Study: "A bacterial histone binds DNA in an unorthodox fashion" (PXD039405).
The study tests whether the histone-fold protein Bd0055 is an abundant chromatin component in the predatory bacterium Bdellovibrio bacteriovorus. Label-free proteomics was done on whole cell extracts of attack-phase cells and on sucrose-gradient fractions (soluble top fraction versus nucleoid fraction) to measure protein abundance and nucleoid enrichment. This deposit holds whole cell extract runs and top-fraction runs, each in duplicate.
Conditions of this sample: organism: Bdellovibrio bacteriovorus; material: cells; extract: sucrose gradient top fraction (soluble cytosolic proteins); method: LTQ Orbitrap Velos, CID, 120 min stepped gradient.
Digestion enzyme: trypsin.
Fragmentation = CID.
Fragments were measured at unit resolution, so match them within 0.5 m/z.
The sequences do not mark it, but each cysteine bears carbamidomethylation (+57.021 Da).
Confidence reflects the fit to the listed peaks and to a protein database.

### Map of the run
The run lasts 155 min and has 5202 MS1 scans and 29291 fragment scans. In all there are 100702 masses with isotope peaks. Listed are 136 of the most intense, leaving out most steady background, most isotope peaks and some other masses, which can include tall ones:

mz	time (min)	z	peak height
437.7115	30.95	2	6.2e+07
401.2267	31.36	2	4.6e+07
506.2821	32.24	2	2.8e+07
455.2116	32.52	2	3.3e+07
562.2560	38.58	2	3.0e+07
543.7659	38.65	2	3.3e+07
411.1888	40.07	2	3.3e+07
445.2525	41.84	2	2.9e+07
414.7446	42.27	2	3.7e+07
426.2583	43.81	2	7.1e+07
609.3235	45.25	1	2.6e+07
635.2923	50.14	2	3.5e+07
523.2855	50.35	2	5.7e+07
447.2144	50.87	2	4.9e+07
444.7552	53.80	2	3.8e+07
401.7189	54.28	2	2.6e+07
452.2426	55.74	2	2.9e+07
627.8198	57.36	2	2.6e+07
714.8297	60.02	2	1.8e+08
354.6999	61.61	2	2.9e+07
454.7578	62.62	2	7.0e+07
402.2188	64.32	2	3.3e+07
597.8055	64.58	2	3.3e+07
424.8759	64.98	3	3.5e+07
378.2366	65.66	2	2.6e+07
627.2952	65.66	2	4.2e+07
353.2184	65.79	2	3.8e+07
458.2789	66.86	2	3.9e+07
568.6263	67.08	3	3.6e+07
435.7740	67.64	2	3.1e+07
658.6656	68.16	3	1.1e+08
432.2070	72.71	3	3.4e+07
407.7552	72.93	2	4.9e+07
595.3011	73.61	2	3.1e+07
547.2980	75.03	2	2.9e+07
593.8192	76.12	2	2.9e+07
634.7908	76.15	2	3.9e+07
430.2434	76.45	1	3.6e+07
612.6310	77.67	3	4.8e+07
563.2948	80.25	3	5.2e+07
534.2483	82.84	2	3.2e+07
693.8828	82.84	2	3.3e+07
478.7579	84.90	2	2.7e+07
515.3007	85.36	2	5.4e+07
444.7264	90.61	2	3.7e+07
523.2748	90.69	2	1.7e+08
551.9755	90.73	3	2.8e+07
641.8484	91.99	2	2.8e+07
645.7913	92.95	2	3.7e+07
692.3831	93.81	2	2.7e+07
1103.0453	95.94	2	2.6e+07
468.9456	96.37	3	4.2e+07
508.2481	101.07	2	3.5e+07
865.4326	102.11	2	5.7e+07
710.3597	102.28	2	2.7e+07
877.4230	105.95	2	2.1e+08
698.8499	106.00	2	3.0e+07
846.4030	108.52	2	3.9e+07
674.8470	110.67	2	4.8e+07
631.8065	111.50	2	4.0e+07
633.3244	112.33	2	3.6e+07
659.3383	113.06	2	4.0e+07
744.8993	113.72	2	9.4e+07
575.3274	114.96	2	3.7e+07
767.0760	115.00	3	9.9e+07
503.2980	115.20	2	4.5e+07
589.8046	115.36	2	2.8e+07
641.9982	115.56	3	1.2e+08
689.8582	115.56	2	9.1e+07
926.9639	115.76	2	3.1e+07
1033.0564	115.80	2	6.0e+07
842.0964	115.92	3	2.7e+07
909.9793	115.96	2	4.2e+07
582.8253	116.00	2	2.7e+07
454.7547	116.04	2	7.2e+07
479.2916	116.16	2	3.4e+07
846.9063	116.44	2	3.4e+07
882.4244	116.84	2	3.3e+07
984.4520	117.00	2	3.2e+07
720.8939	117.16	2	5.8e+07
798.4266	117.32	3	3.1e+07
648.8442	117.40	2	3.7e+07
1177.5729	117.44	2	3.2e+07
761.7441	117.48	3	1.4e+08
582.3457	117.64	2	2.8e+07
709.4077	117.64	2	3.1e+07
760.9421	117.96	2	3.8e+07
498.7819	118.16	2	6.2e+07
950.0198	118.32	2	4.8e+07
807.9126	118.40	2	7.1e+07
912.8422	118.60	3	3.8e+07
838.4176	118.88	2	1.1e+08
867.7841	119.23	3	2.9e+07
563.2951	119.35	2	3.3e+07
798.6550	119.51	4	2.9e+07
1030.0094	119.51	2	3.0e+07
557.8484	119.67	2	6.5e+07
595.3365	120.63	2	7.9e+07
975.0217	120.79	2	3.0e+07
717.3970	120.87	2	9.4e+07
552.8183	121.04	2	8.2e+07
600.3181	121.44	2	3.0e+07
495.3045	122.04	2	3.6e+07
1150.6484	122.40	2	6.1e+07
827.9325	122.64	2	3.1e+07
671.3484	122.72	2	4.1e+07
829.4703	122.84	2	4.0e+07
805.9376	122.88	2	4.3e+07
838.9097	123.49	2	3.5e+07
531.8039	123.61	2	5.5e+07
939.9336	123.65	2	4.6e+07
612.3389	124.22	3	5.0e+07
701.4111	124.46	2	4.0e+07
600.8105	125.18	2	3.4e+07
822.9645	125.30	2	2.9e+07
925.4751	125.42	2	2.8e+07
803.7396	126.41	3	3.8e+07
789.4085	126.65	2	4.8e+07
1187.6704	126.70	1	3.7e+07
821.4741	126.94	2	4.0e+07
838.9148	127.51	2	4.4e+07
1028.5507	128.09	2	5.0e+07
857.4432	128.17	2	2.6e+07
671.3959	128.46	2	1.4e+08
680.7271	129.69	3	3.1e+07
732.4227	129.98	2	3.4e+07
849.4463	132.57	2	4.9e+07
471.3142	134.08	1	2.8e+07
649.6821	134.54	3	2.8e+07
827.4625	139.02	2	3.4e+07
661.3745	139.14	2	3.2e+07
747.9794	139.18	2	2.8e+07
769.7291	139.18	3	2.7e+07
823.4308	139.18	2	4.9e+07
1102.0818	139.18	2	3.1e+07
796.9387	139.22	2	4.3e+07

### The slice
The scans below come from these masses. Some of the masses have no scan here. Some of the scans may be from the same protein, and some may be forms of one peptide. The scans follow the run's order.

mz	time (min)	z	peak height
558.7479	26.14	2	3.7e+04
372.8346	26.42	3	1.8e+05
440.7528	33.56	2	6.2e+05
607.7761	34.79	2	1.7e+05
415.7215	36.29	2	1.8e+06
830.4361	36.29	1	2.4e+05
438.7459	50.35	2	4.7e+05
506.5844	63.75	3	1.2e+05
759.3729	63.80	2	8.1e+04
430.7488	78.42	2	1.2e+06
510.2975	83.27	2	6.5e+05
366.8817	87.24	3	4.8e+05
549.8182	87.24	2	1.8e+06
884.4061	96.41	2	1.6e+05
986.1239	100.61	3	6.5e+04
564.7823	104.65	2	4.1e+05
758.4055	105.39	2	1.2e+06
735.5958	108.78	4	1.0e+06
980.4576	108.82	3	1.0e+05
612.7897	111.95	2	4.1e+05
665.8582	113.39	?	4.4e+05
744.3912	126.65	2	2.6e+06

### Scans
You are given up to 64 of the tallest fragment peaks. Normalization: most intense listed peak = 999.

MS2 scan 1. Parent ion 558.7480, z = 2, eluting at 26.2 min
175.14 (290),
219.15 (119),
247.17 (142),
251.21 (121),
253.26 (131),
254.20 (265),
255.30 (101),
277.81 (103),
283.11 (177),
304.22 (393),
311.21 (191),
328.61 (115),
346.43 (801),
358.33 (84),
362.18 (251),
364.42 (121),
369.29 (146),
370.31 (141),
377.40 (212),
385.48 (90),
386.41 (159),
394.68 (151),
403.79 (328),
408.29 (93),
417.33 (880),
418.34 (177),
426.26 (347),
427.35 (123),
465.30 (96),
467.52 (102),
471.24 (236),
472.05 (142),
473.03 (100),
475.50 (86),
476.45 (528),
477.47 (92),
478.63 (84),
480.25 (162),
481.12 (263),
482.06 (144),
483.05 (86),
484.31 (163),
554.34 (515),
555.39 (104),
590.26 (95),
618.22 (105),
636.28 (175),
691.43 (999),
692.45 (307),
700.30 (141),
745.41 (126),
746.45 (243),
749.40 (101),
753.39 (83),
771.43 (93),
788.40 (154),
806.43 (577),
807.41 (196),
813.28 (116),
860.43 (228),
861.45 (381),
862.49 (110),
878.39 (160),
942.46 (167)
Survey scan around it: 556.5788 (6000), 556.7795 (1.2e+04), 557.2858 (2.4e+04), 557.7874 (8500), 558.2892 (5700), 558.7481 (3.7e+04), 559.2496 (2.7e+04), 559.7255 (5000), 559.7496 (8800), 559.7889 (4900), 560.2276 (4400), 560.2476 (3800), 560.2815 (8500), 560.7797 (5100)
Interpretation: M[Oxidation]YDHHLER [0.99]
Protein: Octaprenyl diphosphate synthase (ispB, Q6MQB9)
Peak annotations: 691.43 y_5, 417.33 y_3, 346.43 y_5^2, 806.43 y_6, 554.34 y_4, 304.22 y_2, 426.26 b_3, 403.79 y_6^2, 692.45 y_5 13C, 175.14 y_1, 807.41 y_6 13C, 311.21 b_2, 418.34 y_3 13C, 283.11 a_2, 942.46 b_7, 788.40 y_6-18, 700.30 b_5, 427.35 b_3 13C, 555.39 y_4 13C, 277.81 y_4^2

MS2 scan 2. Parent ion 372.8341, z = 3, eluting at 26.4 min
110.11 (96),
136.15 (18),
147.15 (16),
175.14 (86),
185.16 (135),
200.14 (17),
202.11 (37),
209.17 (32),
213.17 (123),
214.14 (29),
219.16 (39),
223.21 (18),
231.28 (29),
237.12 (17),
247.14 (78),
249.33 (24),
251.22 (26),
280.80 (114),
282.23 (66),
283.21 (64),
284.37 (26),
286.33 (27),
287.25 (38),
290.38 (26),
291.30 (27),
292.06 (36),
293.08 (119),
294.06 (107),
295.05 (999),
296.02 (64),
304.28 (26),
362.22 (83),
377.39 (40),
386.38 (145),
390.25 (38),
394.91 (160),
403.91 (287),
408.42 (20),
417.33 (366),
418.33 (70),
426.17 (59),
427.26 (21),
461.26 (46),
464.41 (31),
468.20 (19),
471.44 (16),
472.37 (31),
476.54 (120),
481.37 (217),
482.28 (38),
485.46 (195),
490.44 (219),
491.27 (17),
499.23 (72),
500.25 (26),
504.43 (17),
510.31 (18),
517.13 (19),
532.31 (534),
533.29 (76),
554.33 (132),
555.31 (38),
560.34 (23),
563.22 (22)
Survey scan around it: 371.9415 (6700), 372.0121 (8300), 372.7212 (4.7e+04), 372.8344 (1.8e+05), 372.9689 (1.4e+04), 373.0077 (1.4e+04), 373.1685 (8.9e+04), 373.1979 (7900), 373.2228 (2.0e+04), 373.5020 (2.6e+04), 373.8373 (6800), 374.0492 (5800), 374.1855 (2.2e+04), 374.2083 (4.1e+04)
The same neutral mass as scan 1, in a different charge state and at about the same time. Recurring here: scan 1's b_3, y_1, y_2, y_3, y_4 and y_6^2.
Interpretation: M[Oxidation]YDHHLER [0.99]
Protein: Octaprenyl diphosphate synthase (ispB, Q6MQB9)
Peak annotations: 417.33 y_3, 403.91 y_6^2, 485.46 y_7^2, 394.91 y_6-18^2, 554.33 y_4, 293.08 b_2-18, 110.11 immonium H, 175.14 y_1, 418.33 y_3 13C, 426.17 b_3, 555.31 y_4 13C, 304.28 y_2, 563.22 b_4, 427.26 b_3 13C

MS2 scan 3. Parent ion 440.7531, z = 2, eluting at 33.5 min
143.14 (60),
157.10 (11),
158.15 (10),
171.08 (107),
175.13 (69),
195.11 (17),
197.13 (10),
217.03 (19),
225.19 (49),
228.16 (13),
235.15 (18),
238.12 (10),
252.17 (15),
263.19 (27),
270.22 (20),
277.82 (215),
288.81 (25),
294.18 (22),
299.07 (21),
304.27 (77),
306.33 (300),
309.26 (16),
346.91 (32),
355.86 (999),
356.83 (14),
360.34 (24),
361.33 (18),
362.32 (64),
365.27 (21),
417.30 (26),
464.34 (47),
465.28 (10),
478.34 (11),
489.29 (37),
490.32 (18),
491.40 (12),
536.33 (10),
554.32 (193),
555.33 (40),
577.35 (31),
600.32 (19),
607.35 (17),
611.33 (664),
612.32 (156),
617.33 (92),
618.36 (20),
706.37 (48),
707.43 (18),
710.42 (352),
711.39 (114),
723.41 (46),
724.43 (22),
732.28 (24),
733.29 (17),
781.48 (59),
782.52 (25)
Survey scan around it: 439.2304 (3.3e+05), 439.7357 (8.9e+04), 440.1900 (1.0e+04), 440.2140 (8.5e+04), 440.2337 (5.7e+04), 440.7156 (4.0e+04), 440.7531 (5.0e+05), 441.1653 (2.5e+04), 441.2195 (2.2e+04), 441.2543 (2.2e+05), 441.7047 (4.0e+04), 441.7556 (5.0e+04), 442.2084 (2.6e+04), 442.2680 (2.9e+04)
Interpretation: VAVGHIER [0.99]
Protein: Oxidoreductase family protein (Bd1496, Q6MMX6)
Peak annotations: 355.86 y_6^2, 611.33 y_5, 710.42 y_6, 306.33 y_5^2, 277.82 y_4^2, 554.32 y_4, 612.32 y_5 13C, 711.39 y_6 13C, 171.08 b_2, 304.27 y_2, 175.13 y_1, 143.14 a_2, 781.48 y_7, 706.37 b_7, 464.34 b_5, 555.33 y_4 13C, 577.35 b_6, 417.30 y_3, 782.52 y_7 13C, 270.22 b_3, 707.43 b_7 13C, 465.28 b_5 13C

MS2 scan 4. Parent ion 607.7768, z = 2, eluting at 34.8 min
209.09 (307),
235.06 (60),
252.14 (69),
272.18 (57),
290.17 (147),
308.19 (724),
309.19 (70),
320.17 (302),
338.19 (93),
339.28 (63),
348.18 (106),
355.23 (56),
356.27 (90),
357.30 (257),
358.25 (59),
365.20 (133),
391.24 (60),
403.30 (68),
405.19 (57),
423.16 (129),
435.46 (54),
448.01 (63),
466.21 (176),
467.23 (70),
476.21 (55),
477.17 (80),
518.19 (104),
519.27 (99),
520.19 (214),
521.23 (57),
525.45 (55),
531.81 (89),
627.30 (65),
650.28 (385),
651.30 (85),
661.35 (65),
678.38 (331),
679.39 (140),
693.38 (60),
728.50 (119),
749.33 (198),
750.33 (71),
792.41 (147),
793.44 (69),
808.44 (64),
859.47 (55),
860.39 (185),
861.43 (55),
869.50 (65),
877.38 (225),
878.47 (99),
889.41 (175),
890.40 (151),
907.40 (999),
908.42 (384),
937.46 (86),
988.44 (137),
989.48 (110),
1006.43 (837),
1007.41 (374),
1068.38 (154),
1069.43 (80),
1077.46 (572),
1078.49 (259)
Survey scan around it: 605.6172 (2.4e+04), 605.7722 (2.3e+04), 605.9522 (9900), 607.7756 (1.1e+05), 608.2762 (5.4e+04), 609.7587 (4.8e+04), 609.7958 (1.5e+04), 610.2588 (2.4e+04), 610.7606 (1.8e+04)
Interpretation: unknown

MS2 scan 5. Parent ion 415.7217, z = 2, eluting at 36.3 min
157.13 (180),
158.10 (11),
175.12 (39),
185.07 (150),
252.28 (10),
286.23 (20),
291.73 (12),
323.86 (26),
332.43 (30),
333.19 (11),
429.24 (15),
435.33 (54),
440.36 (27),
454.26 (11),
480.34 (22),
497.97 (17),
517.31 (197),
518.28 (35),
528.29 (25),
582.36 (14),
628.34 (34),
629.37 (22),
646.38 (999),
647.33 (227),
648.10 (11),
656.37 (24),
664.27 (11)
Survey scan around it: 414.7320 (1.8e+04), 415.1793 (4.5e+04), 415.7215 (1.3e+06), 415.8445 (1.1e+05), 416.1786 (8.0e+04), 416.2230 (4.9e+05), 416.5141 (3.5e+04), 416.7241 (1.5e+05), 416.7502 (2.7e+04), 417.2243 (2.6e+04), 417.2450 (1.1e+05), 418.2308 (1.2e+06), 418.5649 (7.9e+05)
Interpretation: AIEDVQR [0.98]
Protein: Oxidoreductase family protein (Bd1496, Q6MMX6)
Peak annotations: 646.38 y_5, 647.33 y_5 13C, 517.31 y_4, 157.13 a_2 or y_1-18, 185.07 b_2, 175.12 y_1, 518.28 y_4 13C, 323.86 y_5^2, 528.29 b_5, 656.37 b_6, 429.24 b_4

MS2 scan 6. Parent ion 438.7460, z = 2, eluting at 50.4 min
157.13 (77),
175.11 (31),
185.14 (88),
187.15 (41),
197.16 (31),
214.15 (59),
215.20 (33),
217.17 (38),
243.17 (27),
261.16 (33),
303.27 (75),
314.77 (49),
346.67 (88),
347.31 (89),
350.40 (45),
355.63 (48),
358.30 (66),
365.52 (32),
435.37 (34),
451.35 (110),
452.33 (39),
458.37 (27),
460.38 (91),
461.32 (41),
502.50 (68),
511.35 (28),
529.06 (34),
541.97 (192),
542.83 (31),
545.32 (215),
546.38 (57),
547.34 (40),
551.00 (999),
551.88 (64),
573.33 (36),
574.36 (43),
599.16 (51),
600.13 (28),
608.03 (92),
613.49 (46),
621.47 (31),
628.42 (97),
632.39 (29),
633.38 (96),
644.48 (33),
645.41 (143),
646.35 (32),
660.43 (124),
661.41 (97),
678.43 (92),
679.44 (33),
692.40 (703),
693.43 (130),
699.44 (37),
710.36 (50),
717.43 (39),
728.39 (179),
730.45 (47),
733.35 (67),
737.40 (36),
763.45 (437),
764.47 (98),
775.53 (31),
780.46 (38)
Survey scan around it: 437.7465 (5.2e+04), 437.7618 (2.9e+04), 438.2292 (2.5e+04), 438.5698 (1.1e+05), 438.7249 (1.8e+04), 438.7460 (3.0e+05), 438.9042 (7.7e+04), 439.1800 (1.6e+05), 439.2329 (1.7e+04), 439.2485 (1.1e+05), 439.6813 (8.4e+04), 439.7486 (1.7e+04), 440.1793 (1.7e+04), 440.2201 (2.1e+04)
Interpretation: IAM[Oxidation]ELGVK [0.98]
Protein: Oxidoreductase family protein (Bd1496, Q6MMX6)
Peak annotations: 692.40 y_6, 763.45 y_7, 545.32 y_5, 693.43 y_6 13C, 764.47 y_7 13C, 346.67 y_6^2, 185.14 b_2, 157.13 a_2, 303.27 y_3, 730.45 b_7, 574.36 b_5

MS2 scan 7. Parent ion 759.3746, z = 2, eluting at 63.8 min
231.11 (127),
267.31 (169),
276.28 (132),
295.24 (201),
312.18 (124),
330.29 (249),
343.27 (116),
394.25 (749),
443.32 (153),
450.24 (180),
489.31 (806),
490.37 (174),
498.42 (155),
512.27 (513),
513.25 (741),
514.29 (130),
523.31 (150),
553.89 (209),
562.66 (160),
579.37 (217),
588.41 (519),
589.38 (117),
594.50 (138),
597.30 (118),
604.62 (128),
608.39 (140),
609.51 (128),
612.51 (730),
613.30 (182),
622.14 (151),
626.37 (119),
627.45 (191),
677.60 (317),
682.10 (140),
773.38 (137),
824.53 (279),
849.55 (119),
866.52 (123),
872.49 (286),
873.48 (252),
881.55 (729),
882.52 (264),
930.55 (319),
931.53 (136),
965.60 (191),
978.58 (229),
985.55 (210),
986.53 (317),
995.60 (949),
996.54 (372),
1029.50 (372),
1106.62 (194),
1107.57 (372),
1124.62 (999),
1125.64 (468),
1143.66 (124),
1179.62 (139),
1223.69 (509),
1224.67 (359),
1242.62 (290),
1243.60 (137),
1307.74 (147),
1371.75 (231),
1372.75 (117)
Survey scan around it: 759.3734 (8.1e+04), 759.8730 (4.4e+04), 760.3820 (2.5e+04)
Interpretation: M[Oxidation]FVENGVHVNVEK [0.99]
Protein: Oxidoreductase family protein (Bd1496, Q6MMX6)
Peak annotations: 1124.62 y_10, 995.60 y_9, 489.31 y_4, 394.25 b_3, 612.51 y_11^2, 881.55 y_8, 588.41 y_5, 1223.69 y_11, 1125.64 y_10 13C, 1107.57 y_10-17, 1029.50 b_9, 996.54 y_9 13C, 1224.67 y_11 13C, 930.55 b_8, 1242.62 b_11, 824.53 y_7, 882.52 y_8 13C, 1371.75 b_12, 978.58 y_9-17, 295.24 b_2, 1106.62 y_10-18, 490.37 y_4 13C, 267.31 a_2, 498.42 y_9^2, 523.31 b_4, 1243.60 b_11 13C, 931.53 b_8 13C, 276.28 y_2, 1143.66 b_10, 589.38 y_5 13C, 1372.75 b_12 13C

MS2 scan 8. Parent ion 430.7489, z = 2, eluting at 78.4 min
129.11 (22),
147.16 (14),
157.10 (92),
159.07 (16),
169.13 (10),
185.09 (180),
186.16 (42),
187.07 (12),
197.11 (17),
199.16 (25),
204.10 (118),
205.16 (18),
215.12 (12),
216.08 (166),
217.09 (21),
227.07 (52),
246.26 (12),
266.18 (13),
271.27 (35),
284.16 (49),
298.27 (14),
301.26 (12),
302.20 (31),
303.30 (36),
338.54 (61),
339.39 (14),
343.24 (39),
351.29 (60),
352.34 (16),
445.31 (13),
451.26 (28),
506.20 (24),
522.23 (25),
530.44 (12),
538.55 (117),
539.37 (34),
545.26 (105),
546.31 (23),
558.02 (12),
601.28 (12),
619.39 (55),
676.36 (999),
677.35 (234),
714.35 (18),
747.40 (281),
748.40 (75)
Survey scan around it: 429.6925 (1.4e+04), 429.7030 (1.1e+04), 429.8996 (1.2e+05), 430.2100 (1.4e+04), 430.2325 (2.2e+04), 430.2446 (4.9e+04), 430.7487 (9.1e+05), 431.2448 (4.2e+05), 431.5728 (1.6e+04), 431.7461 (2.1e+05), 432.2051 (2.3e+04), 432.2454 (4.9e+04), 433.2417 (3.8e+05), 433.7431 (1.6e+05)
Against scan 6, this peptide measures about 15.99 Da lighter. Recurring here: scan 6's b_2, y_3 and y_5. Moved by the same mass: that scan's b_7 to 714.35, y_6 to 676.36, y_7 to 747.40.
Interpretation: IAMELGVK [0.99]
Protein: Oxidoreductase family protein (Bd1496, Q6MMX6)
Peak annotations: 676.36 y_6, 747.40 y_7, 677.35 y_6 13C, 185.09 b_2, 545.26 y_5, 157.10 a_2, 748.40 y_7 13C, 303.30 y_3, 546.31 y_5 13C, 129.11 y_1-18, 714.35 b_7

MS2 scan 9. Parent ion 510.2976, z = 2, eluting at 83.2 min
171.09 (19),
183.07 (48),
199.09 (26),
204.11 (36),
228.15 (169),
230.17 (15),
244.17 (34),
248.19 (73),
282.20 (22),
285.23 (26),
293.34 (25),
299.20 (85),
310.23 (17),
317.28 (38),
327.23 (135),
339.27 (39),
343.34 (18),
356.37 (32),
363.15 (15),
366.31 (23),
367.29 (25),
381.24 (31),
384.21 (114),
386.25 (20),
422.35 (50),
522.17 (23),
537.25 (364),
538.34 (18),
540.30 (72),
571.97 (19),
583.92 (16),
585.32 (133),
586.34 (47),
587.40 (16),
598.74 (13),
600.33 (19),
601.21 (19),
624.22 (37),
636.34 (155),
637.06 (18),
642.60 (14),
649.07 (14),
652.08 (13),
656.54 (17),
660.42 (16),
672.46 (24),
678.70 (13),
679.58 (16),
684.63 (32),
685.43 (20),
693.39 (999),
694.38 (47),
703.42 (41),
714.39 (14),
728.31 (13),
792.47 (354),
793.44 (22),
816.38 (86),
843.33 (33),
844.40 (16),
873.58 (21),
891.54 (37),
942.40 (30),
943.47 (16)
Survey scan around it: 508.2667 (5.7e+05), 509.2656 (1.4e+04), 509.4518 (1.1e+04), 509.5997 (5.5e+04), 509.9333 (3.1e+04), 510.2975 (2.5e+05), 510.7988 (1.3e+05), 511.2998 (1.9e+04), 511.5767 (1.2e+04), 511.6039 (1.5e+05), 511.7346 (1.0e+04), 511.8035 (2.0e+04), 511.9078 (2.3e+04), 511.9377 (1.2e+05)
Interpretation: GAVVGVGYLGK [0.99]
Protein: Oxidoreductase family protein (Bd1496, Q6MMX6)
Peak annotations: 693.39 y_7, 537.25 y_5, 792.47 y_8, 228.15 b_3, 636.34 y_6, 327.23 b_4, 384.21 b_5, 816.38 b_9, 299.20 a_4 or y_3-18, 540.30 b_7, 694.38 y_7 13C, 703.42 b_8, 317.28 y_3, 891.54 y_9, 204.11 y_2, 366.31 b_5-18, 793.44 y_8 13C, 873.58 b_10, 538.34 y_5 13C

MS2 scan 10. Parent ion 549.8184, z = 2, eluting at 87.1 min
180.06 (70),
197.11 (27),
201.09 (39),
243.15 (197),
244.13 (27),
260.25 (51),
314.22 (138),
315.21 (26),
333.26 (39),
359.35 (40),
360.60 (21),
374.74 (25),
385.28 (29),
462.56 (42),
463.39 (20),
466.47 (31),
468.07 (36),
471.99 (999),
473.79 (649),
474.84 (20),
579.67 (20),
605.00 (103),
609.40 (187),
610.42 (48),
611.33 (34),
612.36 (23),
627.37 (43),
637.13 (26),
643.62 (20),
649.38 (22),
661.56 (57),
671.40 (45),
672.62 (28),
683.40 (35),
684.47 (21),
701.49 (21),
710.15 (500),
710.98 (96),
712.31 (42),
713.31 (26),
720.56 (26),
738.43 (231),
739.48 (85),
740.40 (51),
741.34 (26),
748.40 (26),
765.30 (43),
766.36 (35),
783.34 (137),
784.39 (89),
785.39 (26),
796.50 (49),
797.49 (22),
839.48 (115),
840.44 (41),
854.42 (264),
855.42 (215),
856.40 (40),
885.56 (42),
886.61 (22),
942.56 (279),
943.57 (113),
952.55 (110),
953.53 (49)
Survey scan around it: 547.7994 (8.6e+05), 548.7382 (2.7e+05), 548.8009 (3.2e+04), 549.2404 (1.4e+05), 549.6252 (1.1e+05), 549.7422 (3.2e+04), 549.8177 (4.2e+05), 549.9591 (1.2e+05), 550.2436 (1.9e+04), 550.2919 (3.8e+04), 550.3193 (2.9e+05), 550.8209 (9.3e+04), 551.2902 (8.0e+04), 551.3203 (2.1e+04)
Interpretation: GVGFEHLVLK [0.99]
Protein: Uncharacterized protein (Bd3529, Q6MHL2)
Peak annotations: 471.99 y_8^2, 942.56 y_8, 738.43 y_6, 243.15 y_2-17, 609.40 y_5, 314.22 b_6^2, 839.48 b_8, 943.57 y_8 13C, 952.55 b_9, 739.48 y_6 13C, 740.40 b_7, 260.25 y_2, 953.53 b_9 13C, 610.42 y_5 13C, 627.37 b_6, 885.56 y_7, 840.44 b_8 13C, 359.35 y_3, 333.26 a_4, 741.34 b_7 13C, 886.61 y_7 13C

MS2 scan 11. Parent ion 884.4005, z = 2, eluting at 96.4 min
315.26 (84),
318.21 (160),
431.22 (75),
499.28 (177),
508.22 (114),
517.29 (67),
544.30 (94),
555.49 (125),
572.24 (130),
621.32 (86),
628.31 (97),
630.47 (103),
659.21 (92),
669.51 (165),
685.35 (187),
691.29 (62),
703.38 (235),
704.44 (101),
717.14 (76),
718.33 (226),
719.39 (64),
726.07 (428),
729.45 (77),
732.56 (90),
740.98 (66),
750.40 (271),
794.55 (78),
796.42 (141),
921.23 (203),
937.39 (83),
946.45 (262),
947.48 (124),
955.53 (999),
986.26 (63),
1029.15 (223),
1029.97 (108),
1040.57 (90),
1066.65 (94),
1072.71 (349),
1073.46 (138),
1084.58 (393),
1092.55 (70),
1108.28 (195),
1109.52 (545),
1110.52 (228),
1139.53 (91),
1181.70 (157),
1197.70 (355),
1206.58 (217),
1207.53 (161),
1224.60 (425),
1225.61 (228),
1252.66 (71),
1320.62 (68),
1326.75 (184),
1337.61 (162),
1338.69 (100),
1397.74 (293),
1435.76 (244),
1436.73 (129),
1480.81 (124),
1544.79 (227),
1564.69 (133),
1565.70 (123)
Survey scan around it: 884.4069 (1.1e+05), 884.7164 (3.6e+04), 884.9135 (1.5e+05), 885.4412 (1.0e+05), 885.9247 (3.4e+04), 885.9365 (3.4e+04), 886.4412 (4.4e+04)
Interpretation: SDDLLDYDIRNDEGK [0.99]
Protein: Octaprenyl diphosphate synthase (ispB, Q6MQB9)
Peak annotations: 1109.52 y_9, 726.07 y_12^2, 1224.60 y_10, 946.45 y_8, 1435.76 b_12, 1110.52 y_9 13C, 1225.61 y_10 13C, 718.33 y_6, 1206.58 b_10, 669.51 y_11^2, 1337.61 y_11, 318.21 b_3, 1564.69 b_13, 1436.73 b_12 13C, 555.49 y_9^2, 947.48 y_8 13C, 1565.70 y_13, 1338.69 y_11 13C, 544.30 b_5, 659.21 b_6, 315.26 y_3-18, 937.39 b_8, 1092.55 y_9-17, 719.39 y_6 13C

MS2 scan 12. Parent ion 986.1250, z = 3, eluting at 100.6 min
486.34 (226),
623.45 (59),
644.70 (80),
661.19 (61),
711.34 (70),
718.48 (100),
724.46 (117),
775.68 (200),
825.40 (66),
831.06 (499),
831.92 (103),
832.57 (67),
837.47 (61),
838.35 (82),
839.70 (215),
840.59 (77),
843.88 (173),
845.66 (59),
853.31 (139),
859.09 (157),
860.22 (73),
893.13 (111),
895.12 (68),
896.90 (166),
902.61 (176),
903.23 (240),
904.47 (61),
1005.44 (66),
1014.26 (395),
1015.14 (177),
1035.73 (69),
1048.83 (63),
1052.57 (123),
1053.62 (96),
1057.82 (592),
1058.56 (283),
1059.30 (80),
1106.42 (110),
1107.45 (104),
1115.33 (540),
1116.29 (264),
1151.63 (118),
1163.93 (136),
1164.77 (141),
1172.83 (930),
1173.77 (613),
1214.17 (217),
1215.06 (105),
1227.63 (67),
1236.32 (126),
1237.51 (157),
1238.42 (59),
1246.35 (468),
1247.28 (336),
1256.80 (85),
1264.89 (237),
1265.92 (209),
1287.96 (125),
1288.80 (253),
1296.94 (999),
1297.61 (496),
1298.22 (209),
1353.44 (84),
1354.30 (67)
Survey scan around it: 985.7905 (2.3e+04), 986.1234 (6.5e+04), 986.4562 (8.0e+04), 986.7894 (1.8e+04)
Interpretation: YSITM[Oxidation]DDSYSVQN[Deamidated]FHVQSLTHPNQK [0.45]; or YSITM[Oxidation]DDSYSVQNFHVQSLTHPNQK isolated at M+1 [0.30]; or YSITM[Oxidation]DDSYSVQ[Deamidated]NFHVQSLTHPNQK [0.10]
Protein: Uncharacterized protein (Bd3529, Q6MHL2)
Peak annotations for the first candidate: 1296.94 y_22^2, 1172.83 y_20^2, 1057.82 y_18^2, 1115.33 y_19^2, 1246.35 y_21^2, 1014.26 y_17^2, 1288.80 y_11, 903.23 b_15^2 or y_23^3, 486.34 y_4, 1236.32 b_21^2, 1052.57 y_9, 1151.63 y_10, 724.46 y_6, 718.48 y_12^2, 1053.62 y_9 13C, 1353.44 y_23^2, 837.47 y_7, 623.45 y_5

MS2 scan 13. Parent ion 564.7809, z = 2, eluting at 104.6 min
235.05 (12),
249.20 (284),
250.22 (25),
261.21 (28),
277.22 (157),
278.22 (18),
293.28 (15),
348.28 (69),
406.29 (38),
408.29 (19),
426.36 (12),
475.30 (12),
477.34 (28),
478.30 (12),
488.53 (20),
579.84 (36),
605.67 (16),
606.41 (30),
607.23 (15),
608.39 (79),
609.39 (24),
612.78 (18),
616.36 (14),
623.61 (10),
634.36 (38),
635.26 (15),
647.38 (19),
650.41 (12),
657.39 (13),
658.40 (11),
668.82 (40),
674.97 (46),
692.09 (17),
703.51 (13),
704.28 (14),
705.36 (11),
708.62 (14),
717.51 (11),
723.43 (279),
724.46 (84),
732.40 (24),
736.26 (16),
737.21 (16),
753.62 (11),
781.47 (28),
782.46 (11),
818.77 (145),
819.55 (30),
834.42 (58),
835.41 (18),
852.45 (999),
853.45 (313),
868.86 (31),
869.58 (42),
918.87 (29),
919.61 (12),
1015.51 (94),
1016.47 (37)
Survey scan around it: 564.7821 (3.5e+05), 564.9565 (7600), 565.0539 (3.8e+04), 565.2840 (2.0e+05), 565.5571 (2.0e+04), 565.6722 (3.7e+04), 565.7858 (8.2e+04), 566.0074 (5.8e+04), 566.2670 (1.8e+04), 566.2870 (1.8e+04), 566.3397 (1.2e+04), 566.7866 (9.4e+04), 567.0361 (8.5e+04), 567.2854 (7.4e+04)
Interpretation: LYEDLFSGGK [0.99]
Protein: Octaprenyl diphosphate synthase (ispB, Q6MQB9)
Peak annotations: 852.45 y_8, 853.45 y_8 13C, 249.20 a_2, 723.43 y_7, 277.22 b_2, 1015.51 y_9, 724.46 y_7 13C, 608.39 y_6, 348.28 y_4, 834.42 y_8-18, 634.36 b_5, 406.29 b_3, 1016.47 y_9 13C, 606.41 a_5, 781.47 b_6, 477.34 y_5-18, 261.21 y_3, 609.39 y_6 13C, 635.26 b_5 13C, 782.46 b_6 13C

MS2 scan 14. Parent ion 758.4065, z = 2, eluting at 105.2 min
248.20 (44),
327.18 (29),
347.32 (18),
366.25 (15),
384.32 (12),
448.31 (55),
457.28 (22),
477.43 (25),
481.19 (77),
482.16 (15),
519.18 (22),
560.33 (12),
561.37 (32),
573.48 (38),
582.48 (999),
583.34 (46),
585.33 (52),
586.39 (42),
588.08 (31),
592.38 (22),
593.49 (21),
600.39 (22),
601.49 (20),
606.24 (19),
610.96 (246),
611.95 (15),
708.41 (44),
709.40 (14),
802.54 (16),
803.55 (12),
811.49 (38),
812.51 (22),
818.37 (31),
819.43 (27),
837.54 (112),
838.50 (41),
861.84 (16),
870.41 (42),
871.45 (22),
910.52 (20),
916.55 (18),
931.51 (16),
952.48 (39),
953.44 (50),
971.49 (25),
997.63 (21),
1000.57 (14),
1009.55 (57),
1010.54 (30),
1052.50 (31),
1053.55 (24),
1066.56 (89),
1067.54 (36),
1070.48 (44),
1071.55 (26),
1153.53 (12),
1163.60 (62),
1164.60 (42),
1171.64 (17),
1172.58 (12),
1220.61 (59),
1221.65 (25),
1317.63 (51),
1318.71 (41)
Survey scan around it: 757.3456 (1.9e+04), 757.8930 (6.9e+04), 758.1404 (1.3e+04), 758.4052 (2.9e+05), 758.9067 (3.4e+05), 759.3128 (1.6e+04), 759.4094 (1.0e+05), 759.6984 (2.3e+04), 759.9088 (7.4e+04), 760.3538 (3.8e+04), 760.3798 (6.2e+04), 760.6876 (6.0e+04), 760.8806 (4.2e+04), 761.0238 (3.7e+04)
Interpretation: VVPGPGGDEFLTVTK [0.99]
Protein: Oxidoreductase family protein (Bd1496, Q6MMX6)
Peak annotations: 582.48 y_11^2, 610.96 y_12^2, 837.54 y_7, 1066.56 y_10, 1163.60 y_11, 1220.61 y_12, 1009.55 y_9, 448.31 y_4, 1317.63 y_13, 248.20 y_2, 708.41 y_6, 1164.60 y_11 13C, 1318.71 y_13 13C, 838.50 y_7 13C, 952.48 y_8, 1067.54 y_10 13C, 561.37 y_5, 1010.54 y_9 13C, 1221.65 y_12 13C, 347.32 y_3, 709.40 y_6 13C

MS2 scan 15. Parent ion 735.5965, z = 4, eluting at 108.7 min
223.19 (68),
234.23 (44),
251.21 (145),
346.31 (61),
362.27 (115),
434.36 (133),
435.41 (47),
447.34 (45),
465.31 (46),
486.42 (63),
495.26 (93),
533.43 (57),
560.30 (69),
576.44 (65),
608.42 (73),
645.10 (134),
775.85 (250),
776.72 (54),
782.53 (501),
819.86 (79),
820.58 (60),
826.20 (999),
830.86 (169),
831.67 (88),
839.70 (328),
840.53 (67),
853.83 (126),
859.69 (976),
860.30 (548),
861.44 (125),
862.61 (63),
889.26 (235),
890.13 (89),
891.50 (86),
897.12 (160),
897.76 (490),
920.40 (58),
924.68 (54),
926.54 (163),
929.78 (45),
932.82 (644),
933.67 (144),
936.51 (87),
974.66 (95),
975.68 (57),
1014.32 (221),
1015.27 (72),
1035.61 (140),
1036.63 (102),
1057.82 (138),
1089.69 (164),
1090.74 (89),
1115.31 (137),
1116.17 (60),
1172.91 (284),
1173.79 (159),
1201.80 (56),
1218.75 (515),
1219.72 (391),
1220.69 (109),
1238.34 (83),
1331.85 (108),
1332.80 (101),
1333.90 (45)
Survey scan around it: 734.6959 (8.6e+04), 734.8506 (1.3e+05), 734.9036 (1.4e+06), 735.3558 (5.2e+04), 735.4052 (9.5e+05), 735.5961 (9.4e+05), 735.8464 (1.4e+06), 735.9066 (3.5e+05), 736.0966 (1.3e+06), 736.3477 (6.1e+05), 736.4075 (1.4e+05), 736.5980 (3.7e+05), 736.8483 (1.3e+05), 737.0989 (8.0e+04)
Interpretation: YSITMDDSYSVQNFHVQSLTHPNQK [0.99]
Protein: Uncharacterized protein (Bd3529, Q6MHL2)
Peak annotations: 826.20 b_7 or b_14^2, 859.69 y_22^3, 932.82 y_16^2, 1218.75 b_21-18^2, 782.53 y_20^3, 839.70 y_14^2, 1172.91 y_20^2, 775.85 y_13^2, 889.26 y_15^2 or b_23^3, 1014.32 y_17^2, 897.12 y_23^3, 251.21 b_2, 1035.61 y_9-17, 1057.82 y_18^2, 1115.31 y_19^2, 645.10 y_11^2, 1036.63 y_9-17 13C, 1238.34 y_21^2, 560.30 y_14^3, 223.19 a_2, 576.44 y_10^2, 486.42 y_4, 346.31 b_3-18, 820.58 y_7-17, 924.68 y_8, 465.31 b_4, 447.34 b_4-18

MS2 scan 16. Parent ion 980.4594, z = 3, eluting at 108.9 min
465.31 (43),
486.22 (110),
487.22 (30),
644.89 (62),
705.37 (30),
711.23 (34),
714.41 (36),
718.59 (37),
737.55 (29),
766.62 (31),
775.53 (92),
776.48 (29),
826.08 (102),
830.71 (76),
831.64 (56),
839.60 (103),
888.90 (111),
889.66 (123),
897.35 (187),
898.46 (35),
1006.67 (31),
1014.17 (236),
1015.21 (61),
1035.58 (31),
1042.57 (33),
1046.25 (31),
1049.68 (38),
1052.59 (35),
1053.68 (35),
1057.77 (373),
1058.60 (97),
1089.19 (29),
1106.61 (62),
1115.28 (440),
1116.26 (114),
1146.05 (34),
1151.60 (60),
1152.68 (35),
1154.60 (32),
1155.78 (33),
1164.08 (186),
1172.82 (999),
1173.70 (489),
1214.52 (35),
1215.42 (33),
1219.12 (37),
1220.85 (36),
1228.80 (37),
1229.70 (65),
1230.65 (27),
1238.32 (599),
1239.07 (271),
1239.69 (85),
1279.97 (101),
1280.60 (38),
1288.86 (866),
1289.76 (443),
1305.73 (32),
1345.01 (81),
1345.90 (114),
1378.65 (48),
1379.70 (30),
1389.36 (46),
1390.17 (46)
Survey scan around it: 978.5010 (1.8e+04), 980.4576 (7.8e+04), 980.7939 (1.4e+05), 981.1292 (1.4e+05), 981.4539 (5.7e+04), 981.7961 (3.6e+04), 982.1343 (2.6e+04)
Same neutral mass as scan 15, at another charge and at about the same time. Shared peaks include that scan's y_13^2, y_14^2, y_17^2, y_18^2, y_19^2, y_20^2, y_21^2 and y_23^3.
Interpretation: YSITMDDSYSVQNFHVQSLTHPNQK [0.99]
Protein: Uncharacterized protein (Bd3529, Q6MHL2)
Peak annotations: 1172.82 y_20^2, 1288.86 y_22^2 or y_11, 1238.32 y_21^2, 1115.28 y_19^2, 1057.77 y_18^2, 1014.17 y_17^2, 897.35 y_23^3, 888.90 y_15^2, 486.22 y_4, 839.60 y_14^2, 1279.97 y_22-18^2 or y_22-17^2, 775.53 y_13^2, 1345.01 y_23^2, 1151.60 y_10, 465.31 b_4, 718.59 y_12^2, 1052.59 y_9, 1152.68 y_10 13C, 711.23 b_6, 1035.58 y_9-17, 487.22 y_4 13C

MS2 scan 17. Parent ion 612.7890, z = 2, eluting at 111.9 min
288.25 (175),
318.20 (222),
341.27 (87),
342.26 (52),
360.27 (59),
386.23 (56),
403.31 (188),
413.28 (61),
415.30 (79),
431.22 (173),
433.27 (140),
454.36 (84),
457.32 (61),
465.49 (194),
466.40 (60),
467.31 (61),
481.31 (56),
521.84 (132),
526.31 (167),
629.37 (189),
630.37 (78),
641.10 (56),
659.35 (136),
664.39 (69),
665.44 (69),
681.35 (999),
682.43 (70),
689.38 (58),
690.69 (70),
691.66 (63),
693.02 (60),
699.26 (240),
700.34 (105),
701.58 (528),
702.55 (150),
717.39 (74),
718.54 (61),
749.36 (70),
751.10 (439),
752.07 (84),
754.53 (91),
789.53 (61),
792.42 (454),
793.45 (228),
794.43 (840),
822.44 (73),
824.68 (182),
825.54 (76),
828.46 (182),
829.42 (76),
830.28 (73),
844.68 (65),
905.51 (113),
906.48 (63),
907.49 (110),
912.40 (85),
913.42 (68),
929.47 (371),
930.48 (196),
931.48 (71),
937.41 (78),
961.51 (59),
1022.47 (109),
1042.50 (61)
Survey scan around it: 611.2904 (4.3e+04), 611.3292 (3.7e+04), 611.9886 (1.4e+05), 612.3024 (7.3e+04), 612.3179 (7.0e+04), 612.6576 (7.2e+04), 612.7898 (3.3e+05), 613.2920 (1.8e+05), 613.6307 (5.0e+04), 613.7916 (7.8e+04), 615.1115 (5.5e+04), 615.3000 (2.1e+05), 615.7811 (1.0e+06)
Relative to scan 11, this peptide measures about 543.22 Da lighter. Recurring here: that scan's b_3, b_6 and b_8. Moved by the same mass, divided by the ion's charge: scan 11's y_8 to 403.31 (y_3 here), y_10 to 681.35 (y_5 here), y_11 to 794.43 (y_6 here), y_12^2 to 454.36 (y_7^2 here), y_13 to 1022.47 (y_8 here).
Interpretation: SDDLLDYDIR [0.99]
Protein: Octaprenyl diphosphate synthase (ispB, Q6MQB9)
Peak annotations: 681.35 y_5, 794.43 y_6, 318.20 b_3, 403.31 y_3, 288.25 y_2, 431.22 b_4, 526.31 b_5-18, 659.35 b_6, 907.49 y_7, 1022.47 y_8, 341.27 y_5^2, 454.36 y_7^2, 937.41 b_8, 822.44 b_7, 682.43 y_5 13C, 664.39 y_5-17, 413.28 b_4-18, 386.23 y_3-17

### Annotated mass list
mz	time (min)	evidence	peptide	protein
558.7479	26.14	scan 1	M[Oxidation]YDHHLER	ispB
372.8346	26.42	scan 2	M[Oxidation]YDHHLER	ispB
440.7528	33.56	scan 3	VAVGHIER	Oxidoreductase family protein (Q6MMX6)
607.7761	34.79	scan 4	not assigned	-
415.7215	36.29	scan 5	AIEDVQR	Oxidoreductase family protein (Q6MMX6)
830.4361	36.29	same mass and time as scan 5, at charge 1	AIEDVQR	Oxidoreductase family protein (Q6MMX6)
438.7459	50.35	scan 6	IAM[Oxidation]ELGVK	Oxidoreductase family protein (Q6MMX6)
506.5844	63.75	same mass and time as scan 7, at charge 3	M[Oxidation]FVENGVHVNVEK	Oxidoreductase family protein (Q6MMX6)
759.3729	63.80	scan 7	M[Oxidation]FVENGVHVNVEK	Oxidoreductase family protein (Q6MMX6)
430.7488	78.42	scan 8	IAMELGVK	Oxidoreductase family protein (Q6MMX6)
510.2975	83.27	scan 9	GAVVGVGYLGK	Oxidoreductase family protein (Q6MMX6)
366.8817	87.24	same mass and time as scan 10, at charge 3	GVGFEHLVLK	Uncharacterized protein (Q6MHL2)
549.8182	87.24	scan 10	GVGFEHLVLK	Uncharacterized protein (Q6MHL2)
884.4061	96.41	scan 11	SDDLLDYDIRNDEGK	ispB
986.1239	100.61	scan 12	YSITM[Oxidation]DDSYSVQN[Deamidated]FHVQSLTHPNQK (uncertain)	Uncharacterized protein (Q6MHL2)
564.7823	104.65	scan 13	LYEDLFSGGK	ispB
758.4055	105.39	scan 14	VVPGPGGDEFLTVTK	Oxidoreductase family protein (Q6MMX6)
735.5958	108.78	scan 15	YSITMDDSYSVQNFHVQSLTHPNQK	Uncharacterized protein (Q6MHL2)
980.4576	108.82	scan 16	YSITMDDSYSVQNFHVQSLTHPNQK	Uncharacterized protein (Q6MHL2)
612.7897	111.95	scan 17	SDDLLDYDIR	ispB
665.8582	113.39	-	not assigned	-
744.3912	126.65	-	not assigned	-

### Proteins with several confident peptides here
- Scans 1, 2, 11, 13 and 17: 4 peptides of Octaprenyl diphosphate synthase (ispB, Q6MQB9). These scans cover residues 26-35, 201-215 and 281-288 of its 318 residues.
- Scans 3, 5, 6, 7, 8, 9 and 14: 6 peptides of Oxidoreductase family protein (Bd1496, Q6MMX6). These scans cover residues 7-17, 45-52, 82-94, 117-124, 245-259 and 298-304 of its 308 residues.
- Scans 10, 12, 15 and 16: 2 peptides of Uncharacterized protein (Bd3529, Q6MHL2). These scans cover residues 13-22 and 48-72 of its 178 residues.